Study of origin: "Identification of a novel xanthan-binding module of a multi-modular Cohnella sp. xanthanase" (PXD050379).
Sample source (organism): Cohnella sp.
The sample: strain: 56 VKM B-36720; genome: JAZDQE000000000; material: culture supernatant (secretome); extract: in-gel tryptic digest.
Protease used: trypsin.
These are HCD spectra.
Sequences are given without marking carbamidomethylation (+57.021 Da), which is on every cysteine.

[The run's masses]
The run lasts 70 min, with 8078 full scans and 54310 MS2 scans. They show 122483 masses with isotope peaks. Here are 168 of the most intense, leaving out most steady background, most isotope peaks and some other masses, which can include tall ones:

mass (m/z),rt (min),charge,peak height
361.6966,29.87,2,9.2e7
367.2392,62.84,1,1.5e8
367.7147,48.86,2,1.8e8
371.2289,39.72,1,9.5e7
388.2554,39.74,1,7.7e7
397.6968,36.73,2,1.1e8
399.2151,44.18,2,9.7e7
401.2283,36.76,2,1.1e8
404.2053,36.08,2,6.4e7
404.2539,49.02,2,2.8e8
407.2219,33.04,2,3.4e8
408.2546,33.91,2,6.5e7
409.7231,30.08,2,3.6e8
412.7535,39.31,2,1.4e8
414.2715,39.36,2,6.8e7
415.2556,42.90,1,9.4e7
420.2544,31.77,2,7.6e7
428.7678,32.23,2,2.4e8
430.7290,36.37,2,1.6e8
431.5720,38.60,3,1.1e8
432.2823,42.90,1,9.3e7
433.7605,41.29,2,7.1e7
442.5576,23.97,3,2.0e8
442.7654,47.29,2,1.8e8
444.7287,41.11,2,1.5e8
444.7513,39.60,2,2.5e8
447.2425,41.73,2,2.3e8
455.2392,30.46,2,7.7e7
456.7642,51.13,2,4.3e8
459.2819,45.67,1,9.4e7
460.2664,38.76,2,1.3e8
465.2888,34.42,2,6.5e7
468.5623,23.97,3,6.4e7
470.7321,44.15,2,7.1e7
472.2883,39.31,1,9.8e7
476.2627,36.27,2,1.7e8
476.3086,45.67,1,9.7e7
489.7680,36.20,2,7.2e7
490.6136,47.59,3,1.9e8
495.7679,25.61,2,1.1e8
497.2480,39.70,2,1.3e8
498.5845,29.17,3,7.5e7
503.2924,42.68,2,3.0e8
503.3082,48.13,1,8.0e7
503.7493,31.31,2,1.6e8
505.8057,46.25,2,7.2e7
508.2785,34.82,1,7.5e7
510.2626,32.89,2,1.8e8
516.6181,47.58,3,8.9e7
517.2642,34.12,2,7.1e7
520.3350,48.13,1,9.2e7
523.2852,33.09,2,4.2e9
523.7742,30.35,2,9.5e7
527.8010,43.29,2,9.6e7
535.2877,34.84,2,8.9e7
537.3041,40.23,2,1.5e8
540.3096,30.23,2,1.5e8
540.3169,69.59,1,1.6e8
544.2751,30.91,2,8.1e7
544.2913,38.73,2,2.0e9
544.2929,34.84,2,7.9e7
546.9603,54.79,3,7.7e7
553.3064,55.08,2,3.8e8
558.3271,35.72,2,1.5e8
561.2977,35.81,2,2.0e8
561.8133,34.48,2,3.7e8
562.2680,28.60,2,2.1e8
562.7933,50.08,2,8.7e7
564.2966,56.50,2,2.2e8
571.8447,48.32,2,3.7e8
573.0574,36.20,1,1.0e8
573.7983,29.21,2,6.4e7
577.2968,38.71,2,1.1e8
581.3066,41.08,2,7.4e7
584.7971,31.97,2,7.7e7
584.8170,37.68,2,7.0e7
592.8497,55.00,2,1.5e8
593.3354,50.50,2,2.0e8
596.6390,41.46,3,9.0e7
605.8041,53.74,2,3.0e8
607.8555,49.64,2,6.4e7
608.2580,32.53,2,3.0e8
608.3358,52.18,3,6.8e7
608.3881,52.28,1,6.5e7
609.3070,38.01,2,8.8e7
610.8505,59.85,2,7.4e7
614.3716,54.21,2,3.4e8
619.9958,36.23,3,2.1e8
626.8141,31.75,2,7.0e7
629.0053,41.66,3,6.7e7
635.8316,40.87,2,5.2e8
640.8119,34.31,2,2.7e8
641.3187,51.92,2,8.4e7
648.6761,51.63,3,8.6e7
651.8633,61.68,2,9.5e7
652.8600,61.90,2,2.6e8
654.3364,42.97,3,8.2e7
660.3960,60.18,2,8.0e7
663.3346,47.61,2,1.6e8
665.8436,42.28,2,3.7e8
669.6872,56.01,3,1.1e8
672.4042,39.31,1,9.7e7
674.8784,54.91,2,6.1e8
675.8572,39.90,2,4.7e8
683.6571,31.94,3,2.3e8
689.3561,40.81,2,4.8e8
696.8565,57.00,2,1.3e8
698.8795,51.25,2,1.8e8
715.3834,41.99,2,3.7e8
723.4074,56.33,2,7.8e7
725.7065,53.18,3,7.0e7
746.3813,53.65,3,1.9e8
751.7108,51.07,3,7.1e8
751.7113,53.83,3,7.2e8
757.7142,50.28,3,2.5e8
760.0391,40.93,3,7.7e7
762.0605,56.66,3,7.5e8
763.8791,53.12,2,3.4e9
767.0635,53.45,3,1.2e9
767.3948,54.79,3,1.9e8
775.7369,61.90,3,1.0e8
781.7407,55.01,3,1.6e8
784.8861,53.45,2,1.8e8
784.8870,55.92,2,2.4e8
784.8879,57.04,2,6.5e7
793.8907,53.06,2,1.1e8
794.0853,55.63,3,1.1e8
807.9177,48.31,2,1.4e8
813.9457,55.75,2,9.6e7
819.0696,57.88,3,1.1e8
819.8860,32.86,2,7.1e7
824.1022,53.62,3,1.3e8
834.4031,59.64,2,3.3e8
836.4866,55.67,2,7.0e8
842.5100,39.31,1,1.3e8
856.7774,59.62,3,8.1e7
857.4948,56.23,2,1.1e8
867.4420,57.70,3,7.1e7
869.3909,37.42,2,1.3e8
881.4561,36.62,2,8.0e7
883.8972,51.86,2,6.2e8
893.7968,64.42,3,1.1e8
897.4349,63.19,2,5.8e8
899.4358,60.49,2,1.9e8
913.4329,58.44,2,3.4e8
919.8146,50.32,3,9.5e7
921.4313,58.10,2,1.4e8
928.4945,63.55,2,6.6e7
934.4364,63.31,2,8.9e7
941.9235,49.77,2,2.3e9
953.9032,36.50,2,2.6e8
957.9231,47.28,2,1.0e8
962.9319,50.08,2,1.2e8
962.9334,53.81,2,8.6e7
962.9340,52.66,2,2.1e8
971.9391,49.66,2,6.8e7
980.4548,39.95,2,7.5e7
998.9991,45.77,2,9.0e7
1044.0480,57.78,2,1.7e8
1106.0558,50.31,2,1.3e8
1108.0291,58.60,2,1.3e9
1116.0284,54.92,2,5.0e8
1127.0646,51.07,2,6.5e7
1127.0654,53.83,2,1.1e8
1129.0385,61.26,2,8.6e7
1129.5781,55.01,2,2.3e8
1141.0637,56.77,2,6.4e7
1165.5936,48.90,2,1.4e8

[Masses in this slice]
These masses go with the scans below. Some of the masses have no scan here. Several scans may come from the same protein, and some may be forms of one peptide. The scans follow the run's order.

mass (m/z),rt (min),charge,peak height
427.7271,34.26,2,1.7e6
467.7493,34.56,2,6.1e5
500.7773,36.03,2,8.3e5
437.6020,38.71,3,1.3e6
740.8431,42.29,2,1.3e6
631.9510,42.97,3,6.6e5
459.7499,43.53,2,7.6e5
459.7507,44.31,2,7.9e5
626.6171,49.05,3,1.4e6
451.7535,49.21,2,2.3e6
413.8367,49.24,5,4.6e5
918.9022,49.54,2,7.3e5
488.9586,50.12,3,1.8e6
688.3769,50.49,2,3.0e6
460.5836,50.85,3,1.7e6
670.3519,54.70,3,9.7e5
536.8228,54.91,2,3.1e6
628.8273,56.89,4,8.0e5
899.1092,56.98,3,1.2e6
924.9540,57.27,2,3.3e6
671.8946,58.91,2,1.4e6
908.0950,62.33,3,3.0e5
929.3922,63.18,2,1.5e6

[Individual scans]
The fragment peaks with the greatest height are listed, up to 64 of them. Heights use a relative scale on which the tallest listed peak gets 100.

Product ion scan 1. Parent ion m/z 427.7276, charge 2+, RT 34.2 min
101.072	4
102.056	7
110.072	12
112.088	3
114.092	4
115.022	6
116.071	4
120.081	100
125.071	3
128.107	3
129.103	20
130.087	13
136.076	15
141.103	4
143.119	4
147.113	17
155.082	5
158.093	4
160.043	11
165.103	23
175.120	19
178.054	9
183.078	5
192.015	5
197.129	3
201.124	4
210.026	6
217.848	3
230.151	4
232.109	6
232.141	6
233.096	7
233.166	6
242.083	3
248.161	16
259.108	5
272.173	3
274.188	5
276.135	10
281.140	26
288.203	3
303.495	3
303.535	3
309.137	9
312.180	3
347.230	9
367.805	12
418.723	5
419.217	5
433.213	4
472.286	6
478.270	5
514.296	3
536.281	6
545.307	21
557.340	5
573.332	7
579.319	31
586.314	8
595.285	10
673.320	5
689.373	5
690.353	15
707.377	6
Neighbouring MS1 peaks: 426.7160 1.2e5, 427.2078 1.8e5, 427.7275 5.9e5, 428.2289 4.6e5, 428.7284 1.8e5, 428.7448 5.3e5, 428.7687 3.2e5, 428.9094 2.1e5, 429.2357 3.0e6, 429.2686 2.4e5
Fragment ions: y1 +K = 147.11 | y2 +T = 248.16 | y3 +V = 347.23 | y4 +M = 478.27 | y5 +T = 579.32 | y6 +Q = 707.38 | b2 +FQ = 276.14 | y1-H2O = 129.10 | y1-NH3 = 130.09 | y2-H2O = 230.15 | y6-H2O = 689.37 | y6-NH3 = 690.35 | b2-NH3 = 259.11 | precursor-H2O++ = 418.72 | precursor-NH3++ = 419.22 | internal VT = 201.12 | internal TM = 233.10 | internal TMVT = 433.21 | imm Q = 101.07 | imm F = 120.08
Proposed peptide: FQTMVTK
ID confidence: 99%

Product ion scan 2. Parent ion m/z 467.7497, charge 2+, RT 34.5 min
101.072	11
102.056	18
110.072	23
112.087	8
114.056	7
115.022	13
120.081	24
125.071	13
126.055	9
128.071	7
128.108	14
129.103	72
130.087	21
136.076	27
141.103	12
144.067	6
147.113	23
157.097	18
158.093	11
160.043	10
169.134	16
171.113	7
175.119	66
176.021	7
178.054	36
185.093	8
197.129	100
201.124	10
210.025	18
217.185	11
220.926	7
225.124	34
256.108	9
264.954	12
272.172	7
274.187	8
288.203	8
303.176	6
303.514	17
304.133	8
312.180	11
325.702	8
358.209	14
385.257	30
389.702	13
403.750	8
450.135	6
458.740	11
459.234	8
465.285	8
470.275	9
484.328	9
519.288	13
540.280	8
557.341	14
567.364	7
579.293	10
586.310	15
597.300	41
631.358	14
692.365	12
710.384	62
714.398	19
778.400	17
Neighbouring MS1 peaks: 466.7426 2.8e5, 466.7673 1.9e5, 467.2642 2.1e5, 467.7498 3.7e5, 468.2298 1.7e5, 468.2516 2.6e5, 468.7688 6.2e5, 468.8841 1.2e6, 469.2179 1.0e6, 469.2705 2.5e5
Fragment ions: y1 +R = 175.12 | y2 +L = 288.20 | y3 +P = 385.26 | y4 +V = 484.33 | y5 +M[+15.9949] = 631.36 | y6 +M[+15.9949] = 778.40 | y6++ = 389.70 | b2 +GV = 157.10 | b3 +M[+15.9949] = 304.13 | y1-NH3 = 158.09 | y5-CH4SO = 567.36 | y6-CH4SO = 714.40 | a2 = 129.10 | precursor-H2O++ = 458.74 | precursor-NH3++ = 459.23 | imm R-NH3 = 112.09
Proposed peptide: GVM[+15.9949]M[+15.9949]VPLR
ID confidence: 99%

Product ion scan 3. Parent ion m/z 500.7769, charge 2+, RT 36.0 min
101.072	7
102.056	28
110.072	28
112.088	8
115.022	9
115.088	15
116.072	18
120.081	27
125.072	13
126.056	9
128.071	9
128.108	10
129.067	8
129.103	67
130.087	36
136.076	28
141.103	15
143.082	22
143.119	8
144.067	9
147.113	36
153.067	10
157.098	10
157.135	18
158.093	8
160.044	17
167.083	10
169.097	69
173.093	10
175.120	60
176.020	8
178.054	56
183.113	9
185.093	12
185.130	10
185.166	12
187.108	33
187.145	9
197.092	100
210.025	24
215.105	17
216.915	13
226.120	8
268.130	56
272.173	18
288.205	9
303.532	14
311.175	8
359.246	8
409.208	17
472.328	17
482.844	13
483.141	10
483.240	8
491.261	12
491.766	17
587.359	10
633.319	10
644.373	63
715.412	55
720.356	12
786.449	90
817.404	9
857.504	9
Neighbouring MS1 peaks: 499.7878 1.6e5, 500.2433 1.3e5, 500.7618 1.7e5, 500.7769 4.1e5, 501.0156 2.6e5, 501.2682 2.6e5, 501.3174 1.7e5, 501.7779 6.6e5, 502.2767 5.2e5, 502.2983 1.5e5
Fragment ions: y1 +R = 175.12 | y3 +LA = 359.25 | y4 +I = 472.33 | y5 +D = 587.36 | y6 +G = 644.37 | y7 +A = 715.41 | y8 +A = 786.45 | y9 +A = 857.50 | b1 +[+42.0106]-T = 144.07 | b2 +A = 215.11 | y1-NH3 = 158.09 | b2-H2O = 197.09 | b3-H2O = 268.13 | a1 = 116.07 | a2 = 187.11 | precursor-H2O++ = 491.77 | internal AG-CO = 101.07 | internal AA-CO = 115.09 | internal AG = 129.07 | internal AA = 143.08 | internal LA-CO = 157.14 | internal LA = 185.13 | imm R-NH3 = 112.09
Proposed peptide: [+42.0106]-TAAAGDILAR
ID confidence: 85%

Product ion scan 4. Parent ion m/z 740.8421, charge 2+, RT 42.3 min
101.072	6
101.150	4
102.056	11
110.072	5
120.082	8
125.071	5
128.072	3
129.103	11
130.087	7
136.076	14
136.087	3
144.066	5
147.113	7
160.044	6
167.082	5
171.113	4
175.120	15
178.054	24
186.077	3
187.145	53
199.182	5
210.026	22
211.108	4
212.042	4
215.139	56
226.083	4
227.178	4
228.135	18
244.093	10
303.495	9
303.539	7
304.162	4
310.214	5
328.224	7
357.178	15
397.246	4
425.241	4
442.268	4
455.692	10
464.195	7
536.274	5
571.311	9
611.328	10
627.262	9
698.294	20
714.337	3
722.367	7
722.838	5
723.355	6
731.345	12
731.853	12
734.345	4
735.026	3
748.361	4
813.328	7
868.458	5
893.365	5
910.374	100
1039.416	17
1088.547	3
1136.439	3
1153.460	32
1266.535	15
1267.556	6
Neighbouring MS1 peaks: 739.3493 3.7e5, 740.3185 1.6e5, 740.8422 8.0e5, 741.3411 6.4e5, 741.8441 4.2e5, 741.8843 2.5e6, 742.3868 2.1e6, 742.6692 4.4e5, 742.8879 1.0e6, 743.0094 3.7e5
Fragment ions: y1 +R = 175.12 | y2 +E = 304.16 | y3 +C = 464.20 | y4 +Y = 627.26 | y5 +A = 698.29 | y6 +D = 813.33 | y7 +P = 910.37 | y7++ = 455.69 | y8 +E = 1039.42 | y9 +N = 1153.46 | y10 +L = 1266.54 | b2 +TL = 215.14 | b3 +L = 328.22 | b4 +N = 442.27 | b5 +E = 571.31 | y9-NH3 = 1136.44 | b3-H2O = 310.21 | b4-NH3 = 425.24 | a2 = 187.15 | internal LL-CO = 199.18 | internal NE-H2O = 226.08 | internal LL = 227.18 | internal LN = 228.14 | internal NE = 244.09 | internal LNE = 357.18 | imm E = 102.06 | imm Y = 136.08
Proposed peptide: TLLNEPDAYCER
ID confidence: 99%

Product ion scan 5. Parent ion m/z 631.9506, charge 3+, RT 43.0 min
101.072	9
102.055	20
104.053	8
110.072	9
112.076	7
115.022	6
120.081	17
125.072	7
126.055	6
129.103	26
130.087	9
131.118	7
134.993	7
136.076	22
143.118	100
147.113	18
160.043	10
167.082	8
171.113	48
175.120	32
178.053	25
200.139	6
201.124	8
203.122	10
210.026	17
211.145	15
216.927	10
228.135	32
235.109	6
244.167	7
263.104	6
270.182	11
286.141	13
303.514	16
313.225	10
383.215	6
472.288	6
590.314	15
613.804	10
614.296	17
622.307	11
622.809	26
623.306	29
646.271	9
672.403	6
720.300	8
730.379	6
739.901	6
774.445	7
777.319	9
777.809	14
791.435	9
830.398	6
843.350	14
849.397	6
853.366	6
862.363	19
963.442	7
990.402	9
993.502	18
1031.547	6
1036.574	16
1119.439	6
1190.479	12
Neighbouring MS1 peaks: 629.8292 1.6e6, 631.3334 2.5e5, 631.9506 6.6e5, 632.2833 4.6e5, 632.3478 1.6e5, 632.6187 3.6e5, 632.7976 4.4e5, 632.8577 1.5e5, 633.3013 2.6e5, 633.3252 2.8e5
Fragment ions: -
Proposed peptide: unknown

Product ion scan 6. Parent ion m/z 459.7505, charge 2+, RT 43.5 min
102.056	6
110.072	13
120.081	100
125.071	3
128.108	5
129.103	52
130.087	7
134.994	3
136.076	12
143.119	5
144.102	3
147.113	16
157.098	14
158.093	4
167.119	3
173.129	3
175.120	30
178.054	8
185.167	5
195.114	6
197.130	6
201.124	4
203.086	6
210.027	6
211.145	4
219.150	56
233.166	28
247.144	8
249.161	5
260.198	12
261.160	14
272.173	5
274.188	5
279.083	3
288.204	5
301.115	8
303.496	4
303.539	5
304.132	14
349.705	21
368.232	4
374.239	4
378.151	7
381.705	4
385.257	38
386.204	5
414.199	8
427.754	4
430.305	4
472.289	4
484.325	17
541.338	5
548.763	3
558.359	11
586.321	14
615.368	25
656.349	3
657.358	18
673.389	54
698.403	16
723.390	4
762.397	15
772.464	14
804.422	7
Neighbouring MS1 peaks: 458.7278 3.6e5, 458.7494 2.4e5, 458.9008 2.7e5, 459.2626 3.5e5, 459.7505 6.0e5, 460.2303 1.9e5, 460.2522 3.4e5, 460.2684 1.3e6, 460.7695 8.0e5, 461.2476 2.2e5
Compared with scan 2, the neutral mass is about 16.00 Da lighter. The peaks in common include that scan's b2, b3, y1, y2, y3 and y4. Moved by the same mass, divided by the ion's charge: that scan's y5 to 615.37, y6 to 762.40, y6++ to 381.71.
Fragment ions: y1 +R = 175.12 | y2 +L = 288.20 | y3 +P = 385.26 | y4 +V = 484.33 | y5 +M = 615.37 | y6 +M[+15.9949] = 762.40 | y6++ = 381.71 | b2 +GV = 157.10 | b3 +M[+15.9949] = 304.13 | y1-NH3 = 158.09 | y3-NH3 = 368.23 | y6-CH4SO = 698.40 | y6-CH4SO++ = 349.71 | a2 = 129.10 | precursor-CH4SO++ = 427.75 | internal VM[+15.9949]M = 378.15
Proposed peptide: GVM[+15.9949]MVPLR
ID confidence: 99%

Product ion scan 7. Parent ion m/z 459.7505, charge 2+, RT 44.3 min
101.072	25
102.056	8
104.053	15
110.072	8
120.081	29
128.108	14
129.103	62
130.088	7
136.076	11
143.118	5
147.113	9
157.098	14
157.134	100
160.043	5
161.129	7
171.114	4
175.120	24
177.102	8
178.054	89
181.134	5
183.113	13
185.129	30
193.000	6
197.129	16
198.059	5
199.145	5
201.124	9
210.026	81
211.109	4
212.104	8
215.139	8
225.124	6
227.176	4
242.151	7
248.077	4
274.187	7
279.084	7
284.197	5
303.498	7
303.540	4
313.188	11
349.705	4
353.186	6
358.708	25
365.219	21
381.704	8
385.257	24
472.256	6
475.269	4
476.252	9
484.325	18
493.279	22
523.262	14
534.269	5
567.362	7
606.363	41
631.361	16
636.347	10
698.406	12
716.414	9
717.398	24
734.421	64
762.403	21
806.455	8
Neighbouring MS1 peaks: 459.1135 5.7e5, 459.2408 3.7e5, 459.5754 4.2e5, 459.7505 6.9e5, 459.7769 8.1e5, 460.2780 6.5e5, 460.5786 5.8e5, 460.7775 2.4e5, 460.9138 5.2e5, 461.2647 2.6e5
The same precursor as scan 6. A modification may sit on another residue here, which would move the fragments between the two sites. Shared peaks include scan 6's b2, y1, y3, y4, y6 and y6++.
Fragment ions: y1 +R = 175.12 | y3 +PL = 385.26 | y4 +V = 484.33 | y5 +M[+15.9949] = 631.36 | y6 +M = 762.40 | y6++ = 381.70 | b2 +GV = 157.10 | y5-CH4SO = 567.36 | y6-CH4SO = 698.41 | y6-CH4SO++ = 349.71 | a2 = 129.10 | imm M = 104.05
Proposed peptide: GVMM[+15.9949]VPLR
ID confidence: 98%

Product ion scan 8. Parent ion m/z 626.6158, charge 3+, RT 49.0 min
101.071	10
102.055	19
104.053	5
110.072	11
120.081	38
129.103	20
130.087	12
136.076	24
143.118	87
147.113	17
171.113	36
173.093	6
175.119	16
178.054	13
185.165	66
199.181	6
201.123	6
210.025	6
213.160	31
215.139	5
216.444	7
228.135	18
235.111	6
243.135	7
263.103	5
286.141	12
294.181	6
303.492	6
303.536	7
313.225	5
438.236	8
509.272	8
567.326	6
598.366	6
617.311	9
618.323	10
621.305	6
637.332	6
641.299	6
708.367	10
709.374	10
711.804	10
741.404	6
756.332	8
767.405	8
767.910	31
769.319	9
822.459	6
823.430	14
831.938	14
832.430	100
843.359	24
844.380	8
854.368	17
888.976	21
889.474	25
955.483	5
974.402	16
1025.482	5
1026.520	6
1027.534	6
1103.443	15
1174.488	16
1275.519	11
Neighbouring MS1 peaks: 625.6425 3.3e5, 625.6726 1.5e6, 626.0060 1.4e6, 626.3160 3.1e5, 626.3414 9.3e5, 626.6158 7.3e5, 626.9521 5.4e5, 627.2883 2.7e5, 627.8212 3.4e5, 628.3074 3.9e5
Fragment ions: -
Proposed peptide: not identified

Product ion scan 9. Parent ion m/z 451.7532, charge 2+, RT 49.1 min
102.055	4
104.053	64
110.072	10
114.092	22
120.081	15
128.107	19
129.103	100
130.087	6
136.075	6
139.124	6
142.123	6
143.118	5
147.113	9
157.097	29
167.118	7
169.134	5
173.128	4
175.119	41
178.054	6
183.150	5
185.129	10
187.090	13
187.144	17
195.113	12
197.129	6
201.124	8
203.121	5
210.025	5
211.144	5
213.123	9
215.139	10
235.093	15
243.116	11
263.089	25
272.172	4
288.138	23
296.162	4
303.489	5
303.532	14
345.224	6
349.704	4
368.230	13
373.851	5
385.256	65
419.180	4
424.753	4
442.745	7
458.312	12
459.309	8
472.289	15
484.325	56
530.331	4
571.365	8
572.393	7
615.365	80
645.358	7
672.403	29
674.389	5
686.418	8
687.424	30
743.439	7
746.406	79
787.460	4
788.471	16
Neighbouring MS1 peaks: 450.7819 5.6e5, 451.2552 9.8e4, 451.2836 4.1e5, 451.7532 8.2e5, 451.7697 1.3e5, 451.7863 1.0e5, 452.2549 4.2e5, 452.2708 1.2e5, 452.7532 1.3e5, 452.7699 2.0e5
Compared with scan 6, this peptide measures about 15.99 Da lighter. The peaks in common include that scan's b2, y1, y3, y4 and y5. Moved by the same mass: that scan's b3 to 288.14, y6 to 746.41.
Fragment ions: y1 +R = 175.12 | y3 +PL = 385.26 | y4 +V = 484.33 | y5 +M = 615.37 | y6 +M = 746.41 | b2 +GV = 157.10 | b3 +M = 288.14 | b4 +M = 419.18 | y3-NH3 = 368.23 | a2 = 129.10 | precursor-H2O++ = 442.75 | internal VP-CO = 169.13 | internal PL-CO = 183.15 | internal VP = 197.13 | internal PL = 211.14 | internal MM-CO = 235.09 | internal MM = 263.09 | imm M = 104.05
Proposed peptide: GVMMVPLR
ID confidence: 99%

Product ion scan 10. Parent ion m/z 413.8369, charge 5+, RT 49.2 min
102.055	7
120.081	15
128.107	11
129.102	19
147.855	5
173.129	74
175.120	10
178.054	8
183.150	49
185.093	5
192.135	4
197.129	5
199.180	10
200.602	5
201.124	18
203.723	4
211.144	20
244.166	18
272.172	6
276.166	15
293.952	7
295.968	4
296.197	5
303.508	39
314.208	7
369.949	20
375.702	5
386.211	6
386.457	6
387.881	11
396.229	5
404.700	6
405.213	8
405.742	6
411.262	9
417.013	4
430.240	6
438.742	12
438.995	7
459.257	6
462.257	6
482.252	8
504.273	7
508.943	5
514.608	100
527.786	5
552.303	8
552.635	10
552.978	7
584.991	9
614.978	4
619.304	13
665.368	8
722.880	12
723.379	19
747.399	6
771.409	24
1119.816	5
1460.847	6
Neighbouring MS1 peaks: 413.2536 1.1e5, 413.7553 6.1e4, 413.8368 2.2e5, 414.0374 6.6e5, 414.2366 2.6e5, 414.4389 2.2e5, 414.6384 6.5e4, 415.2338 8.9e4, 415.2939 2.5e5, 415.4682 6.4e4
Fragment ions: y1 +R = 175.12 | y2 +T = 276.17 | y3 +E = 405.21 | y4 +V = 504.27 | y5 +D = 619.30 | y6 +K = 747.40 | y8++ +GL = 459.26 | y9++ +H = 527.79 | y11++ +KF = 665.37 | y12++ +D = 722.88 | y12+++ = 482.25 | y13++ +P = 771.41 | y13+++ = 514.61 | y14+++ +L = 552.30 | b2 +SL = 201.12 | b3 +L = 314.21 | b4 +P = 411.26 | b3-H2O = 296.20 | a2 = 173.13 | internal LP-CO = 183.15 | internal LP = 211.14 | imm E = 102.06 | imm F = 120.08 | y14+++ isotope = 552.64 | y12++ isotope = 723.38
Proposed peptide: SLLPLPDKFHGLKDVETR
ID confidence: 99%

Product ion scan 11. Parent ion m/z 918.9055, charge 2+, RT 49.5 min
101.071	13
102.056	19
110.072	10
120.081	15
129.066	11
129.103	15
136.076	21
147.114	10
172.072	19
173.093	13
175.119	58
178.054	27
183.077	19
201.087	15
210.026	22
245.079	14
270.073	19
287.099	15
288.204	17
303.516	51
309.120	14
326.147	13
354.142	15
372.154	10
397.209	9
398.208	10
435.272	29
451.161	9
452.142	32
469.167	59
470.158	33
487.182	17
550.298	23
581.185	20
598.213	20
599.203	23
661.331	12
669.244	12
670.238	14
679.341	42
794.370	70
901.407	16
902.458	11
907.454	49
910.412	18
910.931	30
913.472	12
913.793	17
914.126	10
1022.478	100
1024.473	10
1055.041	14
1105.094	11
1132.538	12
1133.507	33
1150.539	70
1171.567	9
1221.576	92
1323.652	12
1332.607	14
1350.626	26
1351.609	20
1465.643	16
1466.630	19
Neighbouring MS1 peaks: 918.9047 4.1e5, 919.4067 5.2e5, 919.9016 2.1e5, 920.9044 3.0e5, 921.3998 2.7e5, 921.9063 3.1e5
Fragment ions: y1 +R = 175.12 | y2 +I = 288.20 | y3 +F = 435.27 | y4 +D = 550.30 | y5 +E = 679.34 | y6 +D = 794.37 | y7 +L = 907.45 | y8 +D = 1022.48 | y9 +Q = 1150.54 | y10 +A = 1221.58 | y11 +E = 1350.63 | y12 +D = 1465.64 | b2 +EA = 201.09 | b4 +GN = 372.15 | b5 +D = 487.18 | y5-H2O = 661.33 | y9-H2O = 1132.54 | y9-NH3 = 1133.51 | y11-H2O = 1332.61 | b2-H2O = 183.08 | b4-H2O = 354.14 | b5-H2O = 469.17 | b5-NH3 = 470.16 | b6-H2O = 598.21 | b6-NH3 = 599.20 | b7-H2O = 669.24 | b7-NH3 = 670.24 | a1 = 102.06 | a2 = 173.09 | internal AG = 129.07 | internal GN = 172.07 | internal DE = 245.08 | internal GND = 287.10 | imm Q = 101.07 | imm F = 120.08
Proposed peptide: EAGNDEAQDLDEDFIR
ID confidence: 99%

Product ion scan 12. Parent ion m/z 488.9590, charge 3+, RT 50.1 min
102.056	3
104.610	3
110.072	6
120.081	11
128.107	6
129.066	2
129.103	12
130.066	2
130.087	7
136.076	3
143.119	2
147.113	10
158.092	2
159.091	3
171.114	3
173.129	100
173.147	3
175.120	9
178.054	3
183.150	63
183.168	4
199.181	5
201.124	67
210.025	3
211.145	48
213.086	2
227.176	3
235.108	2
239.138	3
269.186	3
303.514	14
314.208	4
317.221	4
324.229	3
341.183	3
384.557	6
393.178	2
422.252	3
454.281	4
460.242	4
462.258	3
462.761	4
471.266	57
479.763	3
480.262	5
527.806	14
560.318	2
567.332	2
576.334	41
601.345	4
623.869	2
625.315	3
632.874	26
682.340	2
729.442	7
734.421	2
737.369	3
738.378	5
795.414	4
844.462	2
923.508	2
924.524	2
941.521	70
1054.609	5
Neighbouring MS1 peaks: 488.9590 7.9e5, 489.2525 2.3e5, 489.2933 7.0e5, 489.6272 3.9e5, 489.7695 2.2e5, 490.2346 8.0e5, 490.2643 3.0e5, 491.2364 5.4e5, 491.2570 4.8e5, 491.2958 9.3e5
Against scan 10, the neutral mass is about 600.29 Da lighter. Shared peaks include that scan's b2 and b3. Moved by the same mass, divided by the ion's charge: that scan's y13++ to 471.27 (y8++ here).
Fragment ions: y1 +K = 147.11 | y3 +GL = 317.22 | y4 +H = 454.28 | y5 +F = 601.35 | y6 +K = 729.44 | y7 +D = 844.46 | y8 +P = 941.52 | y8++ = 471.27 | y9 +L = 1054.61 | y9++ = 527.81 | y10++ +P = 576.33 | y10+++ = 384.56 | y11++ +L = 632.87 | y11+++ = 422.25 | b2 +SL = 201.12 | b3 +L = 314.21 | y1-H2O = 129.10 | y1-NH3 = 130.09 | y8-H2O = 923.51 | y8-H2O++ = 462.26 | y10-H2O++ = 567.33 | y11-H2O++ = 623.87 | a2 = 173.13 | internal GL-CO = 143.12 | internal GL = 171.11 | internal LP-CO = 183.15 | internal LL-CO = 199.18 | internal LP = 211.15 | internal PD = 213.09 | internal LL = 227.18 | internal LLP = 324.23 | internal PDK = 341.18 | internal PDKFH = 625.32 | imm H = 110.07 | imm F = 120.08
Proposed peptide: SLLPLPDKFHGLK
ID confidence: 99%

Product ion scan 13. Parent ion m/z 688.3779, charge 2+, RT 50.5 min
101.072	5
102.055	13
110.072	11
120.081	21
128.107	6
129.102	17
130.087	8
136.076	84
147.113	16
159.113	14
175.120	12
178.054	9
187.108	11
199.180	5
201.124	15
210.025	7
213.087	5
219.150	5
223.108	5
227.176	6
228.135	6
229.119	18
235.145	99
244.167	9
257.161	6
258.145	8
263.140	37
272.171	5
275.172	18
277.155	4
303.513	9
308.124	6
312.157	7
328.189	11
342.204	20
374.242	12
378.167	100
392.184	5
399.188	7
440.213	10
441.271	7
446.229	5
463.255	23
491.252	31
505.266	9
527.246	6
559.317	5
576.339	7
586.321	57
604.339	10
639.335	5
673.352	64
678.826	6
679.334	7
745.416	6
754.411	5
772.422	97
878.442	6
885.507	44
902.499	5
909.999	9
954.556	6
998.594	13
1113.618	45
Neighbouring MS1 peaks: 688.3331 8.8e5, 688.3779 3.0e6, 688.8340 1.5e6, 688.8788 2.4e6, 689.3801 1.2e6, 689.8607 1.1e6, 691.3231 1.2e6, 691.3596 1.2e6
Fragment ions: y1 +K = 147.11 | y2 +Q = 275.17 | y3 +V = 374.24 | y5 +PD = 586.32 | y6 +S = 673.35 | y7 +V = 772.42 | y8 +I = 885.51 | y9 +L = 998.59 | y10 +D = 1113.62 | b2 +YV = 263.14 | b3 +D = 378.17 | b4 +L = 491.25 | b5 +I = 604.34 | y1-H2O = 129.10 | y1-NH3 = 130.09 | y2-H2O = 257.16 | y2-NH3 = 258.15 | y7-H2O = 754.41 | a2 = 235.15 | a4 = 463.26 | a5 = 576.34 | internal VS-CO = 159.11 | internal VS = 187.11 | internal LI-CO = 199.18 | internal DL-CO = 201.12 | internal PD = 213.09 | internal LI = 227.18 | internal VQ = 228.14 | internal DL = 229.12 | internal PDV = 312.16 | internal VDL = 328.19 | internal DLI = 342.20 | internal VSPD = 399.19 | internal PDVQ = 440.21 | internal VDLI = 441.27 | imm Q = 101.07 | imm Y = 136.08
Proposed peptide: YVDLIVSPDVQK
ID confidence: 99%

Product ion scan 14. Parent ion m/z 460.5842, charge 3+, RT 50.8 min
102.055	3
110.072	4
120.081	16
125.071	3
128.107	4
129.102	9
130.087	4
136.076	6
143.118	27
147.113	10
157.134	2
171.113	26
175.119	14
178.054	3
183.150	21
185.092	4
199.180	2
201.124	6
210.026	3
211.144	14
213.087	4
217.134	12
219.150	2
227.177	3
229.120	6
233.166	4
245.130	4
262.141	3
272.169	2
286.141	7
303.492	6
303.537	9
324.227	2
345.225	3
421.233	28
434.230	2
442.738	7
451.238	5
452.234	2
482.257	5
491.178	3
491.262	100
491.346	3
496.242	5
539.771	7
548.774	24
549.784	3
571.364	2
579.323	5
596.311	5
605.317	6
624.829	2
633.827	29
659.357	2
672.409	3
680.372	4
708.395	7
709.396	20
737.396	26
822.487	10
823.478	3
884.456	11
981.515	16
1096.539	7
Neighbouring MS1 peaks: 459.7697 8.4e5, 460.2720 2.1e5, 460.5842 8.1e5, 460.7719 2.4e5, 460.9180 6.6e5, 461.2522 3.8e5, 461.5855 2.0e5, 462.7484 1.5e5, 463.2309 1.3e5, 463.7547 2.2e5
Fragment ions: -
Proposed peptide: none found

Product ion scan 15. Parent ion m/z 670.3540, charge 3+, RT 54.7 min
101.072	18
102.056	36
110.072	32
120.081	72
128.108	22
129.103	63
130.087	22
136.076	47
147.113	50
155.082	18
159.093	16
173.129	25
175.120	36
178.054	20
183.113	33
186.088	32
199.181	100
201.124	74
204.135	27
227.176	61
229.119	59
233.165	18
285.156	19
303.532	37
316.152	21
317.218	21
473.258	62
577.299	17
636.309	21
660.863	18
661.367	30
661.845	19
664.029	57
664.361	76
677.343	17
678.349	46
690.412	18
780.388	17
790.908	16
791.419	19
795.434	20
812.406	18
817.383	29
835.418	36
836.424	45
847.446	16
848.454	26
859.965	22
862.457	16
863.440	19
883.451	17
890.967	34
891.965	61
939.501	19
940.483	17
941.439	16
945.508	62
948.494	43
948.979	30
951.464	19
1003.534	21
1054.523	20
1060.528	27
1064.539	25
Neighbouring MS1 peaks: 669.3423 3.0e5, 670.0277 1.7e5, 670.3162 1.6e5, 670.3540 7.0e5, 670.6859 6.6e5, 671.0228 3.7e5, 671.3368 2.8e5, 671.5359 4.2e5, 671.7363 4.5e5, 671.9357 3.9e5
Fragment ions: y1 +K = 147.11 | y2 +G = 204.14 | y3 +L = 317.22 | y5 +ME = 577.30 | y6 +T = 678.35 | y8 +GL = 848.45 | y9 +P = 945.51 | y9++ = 473.26 | y10 +D = 1060.53 | y13++ +HGV = 677.34 | y15++ +LN = 790.91 | y16++ +L = 847.45 | y17++ +S = 890.97 | y18++ +D = 948.49 | b2 +LD = 229.12 | b3 +S = 316.15 | b10 = 1064.54 | y1-H2O = 129.10 | y1-NH3 = 130.09 | a2 = 201.12 | imm E = 102.06 | imm H = 110.07
Proposed peptide: LDSLLNHGVDPGLTMELGK
ID confidence: 99%

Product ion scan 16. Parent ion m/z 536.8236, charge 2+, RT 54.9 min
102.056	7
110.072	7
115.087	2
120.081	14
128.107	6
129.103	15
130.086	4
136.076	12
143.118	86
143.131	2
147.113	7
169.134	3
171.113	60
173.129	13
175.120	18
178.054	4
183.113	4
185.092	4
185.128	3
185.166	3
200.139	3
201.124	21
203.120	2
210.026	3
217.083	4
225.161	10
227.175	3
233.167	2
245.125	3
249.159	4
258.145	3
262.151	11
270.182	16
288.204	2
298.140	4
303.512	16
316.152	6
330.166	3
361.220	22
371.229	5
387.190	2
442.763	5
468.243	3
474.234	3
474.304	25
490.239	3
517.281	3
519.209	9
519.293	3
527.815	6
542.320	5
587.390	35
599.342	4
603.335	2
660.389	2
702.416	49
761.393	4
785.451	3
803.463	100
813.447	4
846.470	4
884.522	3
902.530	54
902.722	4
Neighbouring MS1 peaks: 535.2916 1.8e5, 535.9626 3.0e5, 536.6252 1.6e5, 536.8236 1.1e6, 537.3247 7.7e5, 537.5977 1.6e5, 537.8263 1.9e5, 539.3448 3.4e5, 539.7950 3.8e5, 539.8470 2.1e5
Fragment ions: y1 +R = 175.12 | y2 +S = 262.15 | y3 +V = 361.22 | y4 +L = 474.30 | y5 +L = 587.39 | y6 +D = 702.42 | y7 +T = 803.46 | y8 +V = 902.53 | b2 +GI = 171.11 | b3 +V = 270.18 | b4 +T = 371.23 | b6 +DL = 599.34 | y2-NH3 = 245.13 | y7-H2O = 785.45 | y8-H2O = 884.52 | y8-H2O++ = 442.76 | b5-H2O = 468.24 | a2 = 143.12 | precursor-H2O++ = 527.82 | internal VT-CO = 173.13 | internal VT-H2O = 183.11 | internal VT = 201.12 | internal TD = 217.08 | internal LL = 227.18 | internal VTD-H2O = 298.14 | internal VTD = 316.15 | internal TDL = 330.17
Proposed peptide: GIVTDLLVSR
ID confidence: 95%

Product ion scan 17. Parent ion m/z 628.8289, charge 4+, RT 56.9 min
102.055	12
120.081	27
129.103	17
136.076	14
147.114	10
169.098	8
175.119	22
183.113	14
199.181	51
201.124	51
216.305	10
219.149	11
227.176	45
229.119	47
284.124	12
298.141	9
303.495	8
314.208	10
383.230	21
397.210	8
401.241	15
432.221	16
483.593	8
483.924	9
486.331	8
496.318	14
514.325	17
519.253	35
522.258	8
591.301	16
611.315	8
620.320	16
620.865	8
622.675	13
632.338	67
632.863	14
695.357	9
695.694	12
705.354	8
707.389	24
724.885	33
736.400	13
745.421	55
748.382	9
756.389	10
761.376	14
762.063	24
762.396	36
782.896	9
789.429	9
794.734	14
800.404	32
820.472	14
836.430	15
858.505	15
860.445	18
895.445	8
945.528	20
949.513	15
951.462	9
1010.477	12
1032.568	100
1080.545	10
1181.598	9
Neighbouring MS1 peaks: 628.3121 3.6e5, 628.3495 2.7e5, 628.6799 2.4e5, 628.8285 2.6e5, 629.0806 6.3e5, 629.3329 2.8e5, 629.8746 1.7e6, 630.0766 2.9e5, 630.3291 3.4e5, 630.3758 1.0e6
Against scan 15, this peptide measures about 503.25 Da heavier. The peaks in common include that scan's b2. Moved by the same mass, divided by the ion's charge: scan 15's y2 to 707.39 (y6 here), y3 to 820.47 (y7 here), y5 to 1080.55 (y9 here), y6 to 1181.60 (y10 here), y9++ to 724.89 (y13++ here).
Fragment ions: y1 +R = 175.12 | y4 +EFA = 522.26 | y6 +GK = 707.39 | y7 +L = 820.47 | y9 +ME = 1080.55 | y10 +T = 1181.60 | y10++ = 591.30 | y13++ +PGL = 724.89 | y13+++ = 483.59 | y16++ +GVD = 860.45 | y19+++ +LNH = 695.36 | y21+++ +SL = 762.06 | y22+++ +D = 800.40 | b2 +LD = 229.12 | b7++ = 397.21 | b9 +GV = 949.51 | b21+++ = 756.39 | b3-H2O = 298.14 | a2 = 201.12 | internal SLL = 314.21 | imm E = 102.06 | imm F = 120.08 | y13+++ isotope = 483.92 | y19+++ isotope = 695.69 | y21+++ isotope = 762.40
Proposed peptide: LDSLLNHGVDPGLTMELGKEFAR
ID confidence: 99%

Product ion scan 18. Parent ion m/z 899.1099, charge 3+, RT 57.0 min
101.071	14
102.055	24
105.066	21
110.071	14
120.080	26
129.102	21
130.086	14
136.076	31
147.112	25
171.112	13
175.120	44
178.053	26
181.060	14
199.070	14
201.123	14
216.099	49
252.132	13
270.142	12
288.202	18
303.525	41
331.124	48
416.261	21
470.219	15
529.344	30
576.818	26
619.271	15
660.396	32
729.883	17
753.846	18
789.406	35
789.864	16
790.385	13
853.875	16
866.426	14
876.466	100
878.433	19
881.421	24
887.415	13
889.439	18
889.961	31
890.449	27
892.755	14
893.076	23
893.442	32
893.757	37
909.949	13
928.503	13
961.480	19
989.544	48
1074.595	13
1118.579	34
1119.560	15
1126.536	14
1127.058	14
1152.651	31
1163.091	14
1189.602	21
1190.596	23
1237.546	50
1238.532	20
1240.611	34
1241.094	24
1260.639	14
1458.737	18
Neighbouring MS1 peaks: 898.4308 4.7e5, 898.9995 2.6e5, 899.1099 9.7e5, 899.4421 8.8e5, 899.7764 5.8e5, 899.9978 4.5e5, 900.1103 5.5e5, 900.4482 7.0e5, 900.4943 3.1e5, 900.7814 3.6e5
Fragment ions: y1 +R = 175.12 | y2 +I = 288.20 | y3 +Q = 416.26 | y4 +L = 529.34 | y5 +M = 660.40 | y7 +SE = 876.47 | y8 +L = 989.54 | y9 +E = 1118.58 | y10 +A = 1189.60 | y11 +A = 1260.64 | y13 +PT = 1458.74 | y13++ = 729.88 | y20++ = 1126.54 | y22++ +DL = 1240.61 | b2 +SQ = 216.10 | b3 +D = 331.12 | b11 = 1237.55 | b11++ = 619.27 | b14++ +PTA = 753.85 | b16++ +AE = 853.88 | b2-NH3 = 199.07 | precursor-NH3+++ = 893.44 | internal LS = 201.12 | internal PTA-H2O = 252.13 | internal PTA = 270.14 | imm Q = 101.07 | imm E = 102.06 | imm H = 110.07 | y10 isotope = 1190.60
Proposed peptide: SQDLEQHANAE[+14.0157]PTAAELSEMLQIR
ID confidence: 45%
Could also be: SQDLE[+14.0157]QHANAEPTAAELSEMLQIR (40%)

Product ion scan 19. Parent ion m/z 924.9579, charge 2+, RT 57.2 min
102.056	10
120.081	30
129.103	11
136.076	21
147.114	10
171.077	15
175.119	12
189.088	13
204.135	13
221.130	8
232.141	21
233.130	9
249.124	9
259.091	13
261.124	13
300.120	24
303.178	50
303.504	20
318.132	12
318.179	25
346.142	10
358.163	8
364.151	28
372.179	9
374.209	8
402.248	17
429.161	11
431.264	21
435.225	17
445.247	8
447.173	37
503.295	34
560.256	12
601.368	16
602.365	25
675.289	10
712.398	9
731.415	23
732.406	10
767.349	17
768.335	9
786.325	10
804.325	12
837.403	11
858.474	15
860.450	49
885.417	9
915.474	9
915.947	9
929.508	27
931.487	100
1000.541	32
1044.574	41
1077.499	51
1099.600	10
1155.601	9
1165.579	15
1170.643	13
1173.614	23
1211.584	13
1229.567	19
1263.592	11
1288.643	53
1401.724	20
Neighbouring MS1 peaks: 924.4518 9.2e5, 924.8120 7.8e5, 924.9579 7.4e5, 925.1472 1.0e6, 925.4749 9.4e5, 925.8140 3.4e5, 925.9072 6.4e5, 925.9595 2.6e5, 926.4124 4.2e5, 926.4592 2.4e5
Fragment ions: y1 +R = 175.12 | y2 +G = 232.14 | y3 +A = 303.18 | y5 +SL = 503.30 | y6 +V = 602.37 | y8 +EE = 860.45 | y9 +A = 931.49 | y10 +L = 1044.57 | y11 +E = 1173.61 | y12 +D = 1288.64 | y13 +L = 1401.72 | b2 +ST = 189.09 | b3 +E = 318.13 | b4 +E = 447.17 | b5 +L = 560.26 | b6 +D = 675.29 | b7 +E = 804.33 | y11-H2O = 1155.60 | b2-H2O = 171.08 | b3-H2O = 300.12 | b4-H2O = 429.16 | internal EE = 259.09 | internal ELD = 358.16 | internal EEL = 372.18 | imm E = 102.06
Proposed peptide: STEELDELAEEVSLAGR picked at isotope +1
ID confidence: 99%

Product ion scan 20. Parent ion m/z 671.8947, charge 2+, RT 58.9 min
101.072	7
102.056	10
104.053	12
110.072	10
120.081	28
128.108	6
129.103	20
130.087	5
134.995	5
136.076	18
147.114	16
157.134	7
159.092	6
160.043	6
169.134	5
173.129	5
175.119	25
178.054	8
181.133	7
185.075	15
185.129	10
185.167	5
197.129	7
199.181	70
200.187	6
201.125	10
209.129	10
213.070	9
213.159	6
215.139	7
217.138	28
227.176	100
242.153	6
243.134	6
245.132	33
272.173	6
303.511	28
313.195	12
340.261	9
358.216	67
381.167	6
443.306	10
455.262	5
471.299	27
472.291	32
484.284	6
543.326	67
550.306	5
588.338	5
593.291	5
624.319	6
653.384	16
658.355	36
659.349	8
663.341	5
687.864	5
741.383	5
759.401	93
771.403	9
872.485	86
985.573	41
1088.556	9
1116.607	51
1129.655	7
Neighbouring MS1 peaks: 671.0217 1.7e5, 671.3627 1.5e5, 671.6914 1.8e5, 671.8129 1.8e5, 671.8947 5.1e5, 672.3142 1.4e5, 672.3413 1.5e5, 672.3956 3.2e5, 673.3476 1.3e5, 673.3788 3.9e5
Fragment ions: y1 +R = 175.12 | y4 +PSI = 472.29 | y5 +A = 543.33 | y6 +D = 658.36 | y7 +T = 759.40 | y8 +L = 872.49 | y9 +L = 985.57 | y10 +M = 1116.61 | b2 +LI = 227.18 | b3 +M = 358.22 | b4 +L = 471.30 | y4-NH3 = 455.26 | y7-H2O = 741.38 | y9-H2O++ = 484.28 | a2 = 199.18 | a4 = 443.31 | internal SI-CO = 173.13 | internal LT-H2O = 197.13 | internal SI = 201.13 | internal LT = 215.14 | internal IM-CO = 217.14 | internal IM = 245.13 | imm M = 104.05
Proposed peptide: LIMLLTDAPSIR
ID confidence: 99%

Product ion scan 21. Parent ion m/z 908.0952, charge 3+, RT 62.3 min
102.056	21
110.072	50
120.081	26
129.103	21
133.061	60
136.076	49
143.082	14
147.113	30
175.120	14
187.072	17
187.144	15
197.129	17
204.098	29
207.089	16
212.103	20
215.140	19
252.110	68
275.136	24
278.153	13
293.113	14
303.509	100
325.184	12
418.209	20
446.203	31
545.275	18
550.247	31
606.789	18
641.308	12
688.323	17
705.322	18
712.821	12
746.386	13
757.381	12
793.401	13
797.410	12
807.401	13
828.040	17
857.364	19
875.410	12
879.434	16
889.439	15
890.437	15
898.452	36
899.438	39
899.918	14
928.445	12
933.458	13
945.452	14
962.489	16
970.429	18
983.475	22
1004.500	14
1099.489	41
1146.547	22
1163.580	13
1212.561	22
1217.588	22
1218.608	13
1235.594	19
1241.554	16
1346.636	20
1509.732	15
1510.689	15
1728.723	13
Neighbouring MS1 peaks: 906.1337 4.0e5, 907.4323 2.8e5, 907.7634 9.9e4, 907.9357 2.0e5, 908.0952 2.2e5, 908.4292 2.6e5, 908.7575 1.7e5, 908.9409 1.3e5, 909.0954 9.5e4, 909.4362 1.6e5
Fragment ions: y1 +K = 147.11 | y2 +M = 278.15 | y6 = 797.41 | y8 +AD = 983.48 | y9 +Y = 1146.55 | y10 +A = 1217.59 | y11 +E = 1346.64 | y20++ = 1235.59 | b2 +HN = 252.11 | b7 = 857.36 | b8 +L = 970.43 | b9 +E = 1099.49 | b9++ = 550.25 | b10 +L = 1212.56 | b10++ = 606.79 | b11++ +Y = 688.32 | y1-H2O = 129.10 | imm E = 102.06 | imm H = 110.07 | imm F = 120.08 | imm Y = 136.08
Proposed peptide: HNPEFTMLELYEAYADYKDIMK picked at isotope +1
ID confidence: 99%

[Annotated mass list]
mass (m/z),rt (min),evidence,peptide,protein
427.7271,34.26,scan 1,FQTMVTK,Stalk domain-containing protein (A0ABT6TU81)
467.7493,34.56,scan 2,GVM[+15.9949]M[+15.9949]VPLR,Stalk domain-containing protein (A0ABT6TU81)
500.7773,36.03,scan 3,[+42.0106]-TAAAGDILAR,lysS
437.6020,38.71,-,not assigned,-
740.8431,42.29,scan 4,TLLNEPDAYCER,xpt
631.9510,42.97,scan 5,not assigned,-
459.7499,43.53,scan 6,GVM[+15.9949]MVPLR,Stalk domain-containing protein (A0ABT6TU81)
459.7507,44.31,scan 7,GVMM[+15.9949]VPLR,Stalk domain-containing protein (A0ABT6TU81)
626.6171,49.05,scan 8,not assigned,-
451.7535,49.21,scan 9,GVMMVPLR,Stalk domain-containing protein (A0ABT6TU81)
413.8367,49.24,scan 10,SLLPLPDKFHGLKDVETR,lysS
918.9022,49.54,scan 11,EAGNDEAQDLDEDFIR,lysS
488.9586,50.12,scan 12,SLLPLPDKFHGLK,lysS
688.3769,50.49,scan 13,YVDLIVSPDVQK,lysS
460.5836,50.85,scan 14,not assigned,-
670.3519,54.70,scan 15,LDSLLNHGVDPGLTMELGK,xpt
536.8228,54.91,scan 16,GIVTDLLVSR,xpt
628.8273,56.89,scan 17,LDSLLNHGVDPGLTMELGKEFAR,xpt
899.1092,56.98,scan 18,SQDLEQHANAE[+14.0157]PTAAELSEMLQIR (site uncertain),lysS
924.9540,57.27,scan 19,STEELDELAEEVSLAGR picked at isotope +1,lysS
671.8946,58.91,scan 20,LIMLLTDAPSIR,lysS
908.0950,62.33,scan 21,HNPEFTMLELYEAYADYKDIMK picked at isotope +1,lysS
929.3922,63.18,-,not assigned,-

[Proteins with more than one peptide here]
- Scans 1, 2, 6, 7 and 9: 2 peptides of Stalk domain-containing protein (KB449_36155, A0ABT6TU81, Cohnella hashimotonis). These scans cover residues 133-140 and 263-269 of its 637 residues.
- Scans 3, 10, 11, 12, 13, 18, 19, 20 and 21: 9 peptides of Lysine--tRNA ligase (lysS, A0ABT6TR65, Cohnella hashimotonis). These scans cover residues 2-25, 47-56, 61-77, 152-169, 174-185, 274-295, 450-465 and 484-495 of its 506 residues.
- Scans 4, 15, 16 and 17: 4 peptides of Xanthine phosphoribosyltransferase (xpt, A0ABT6TDQ7, Cohnella hashimotonis). These scans cover residues 22-44, 84-95 and 102-111 of its 190 residues.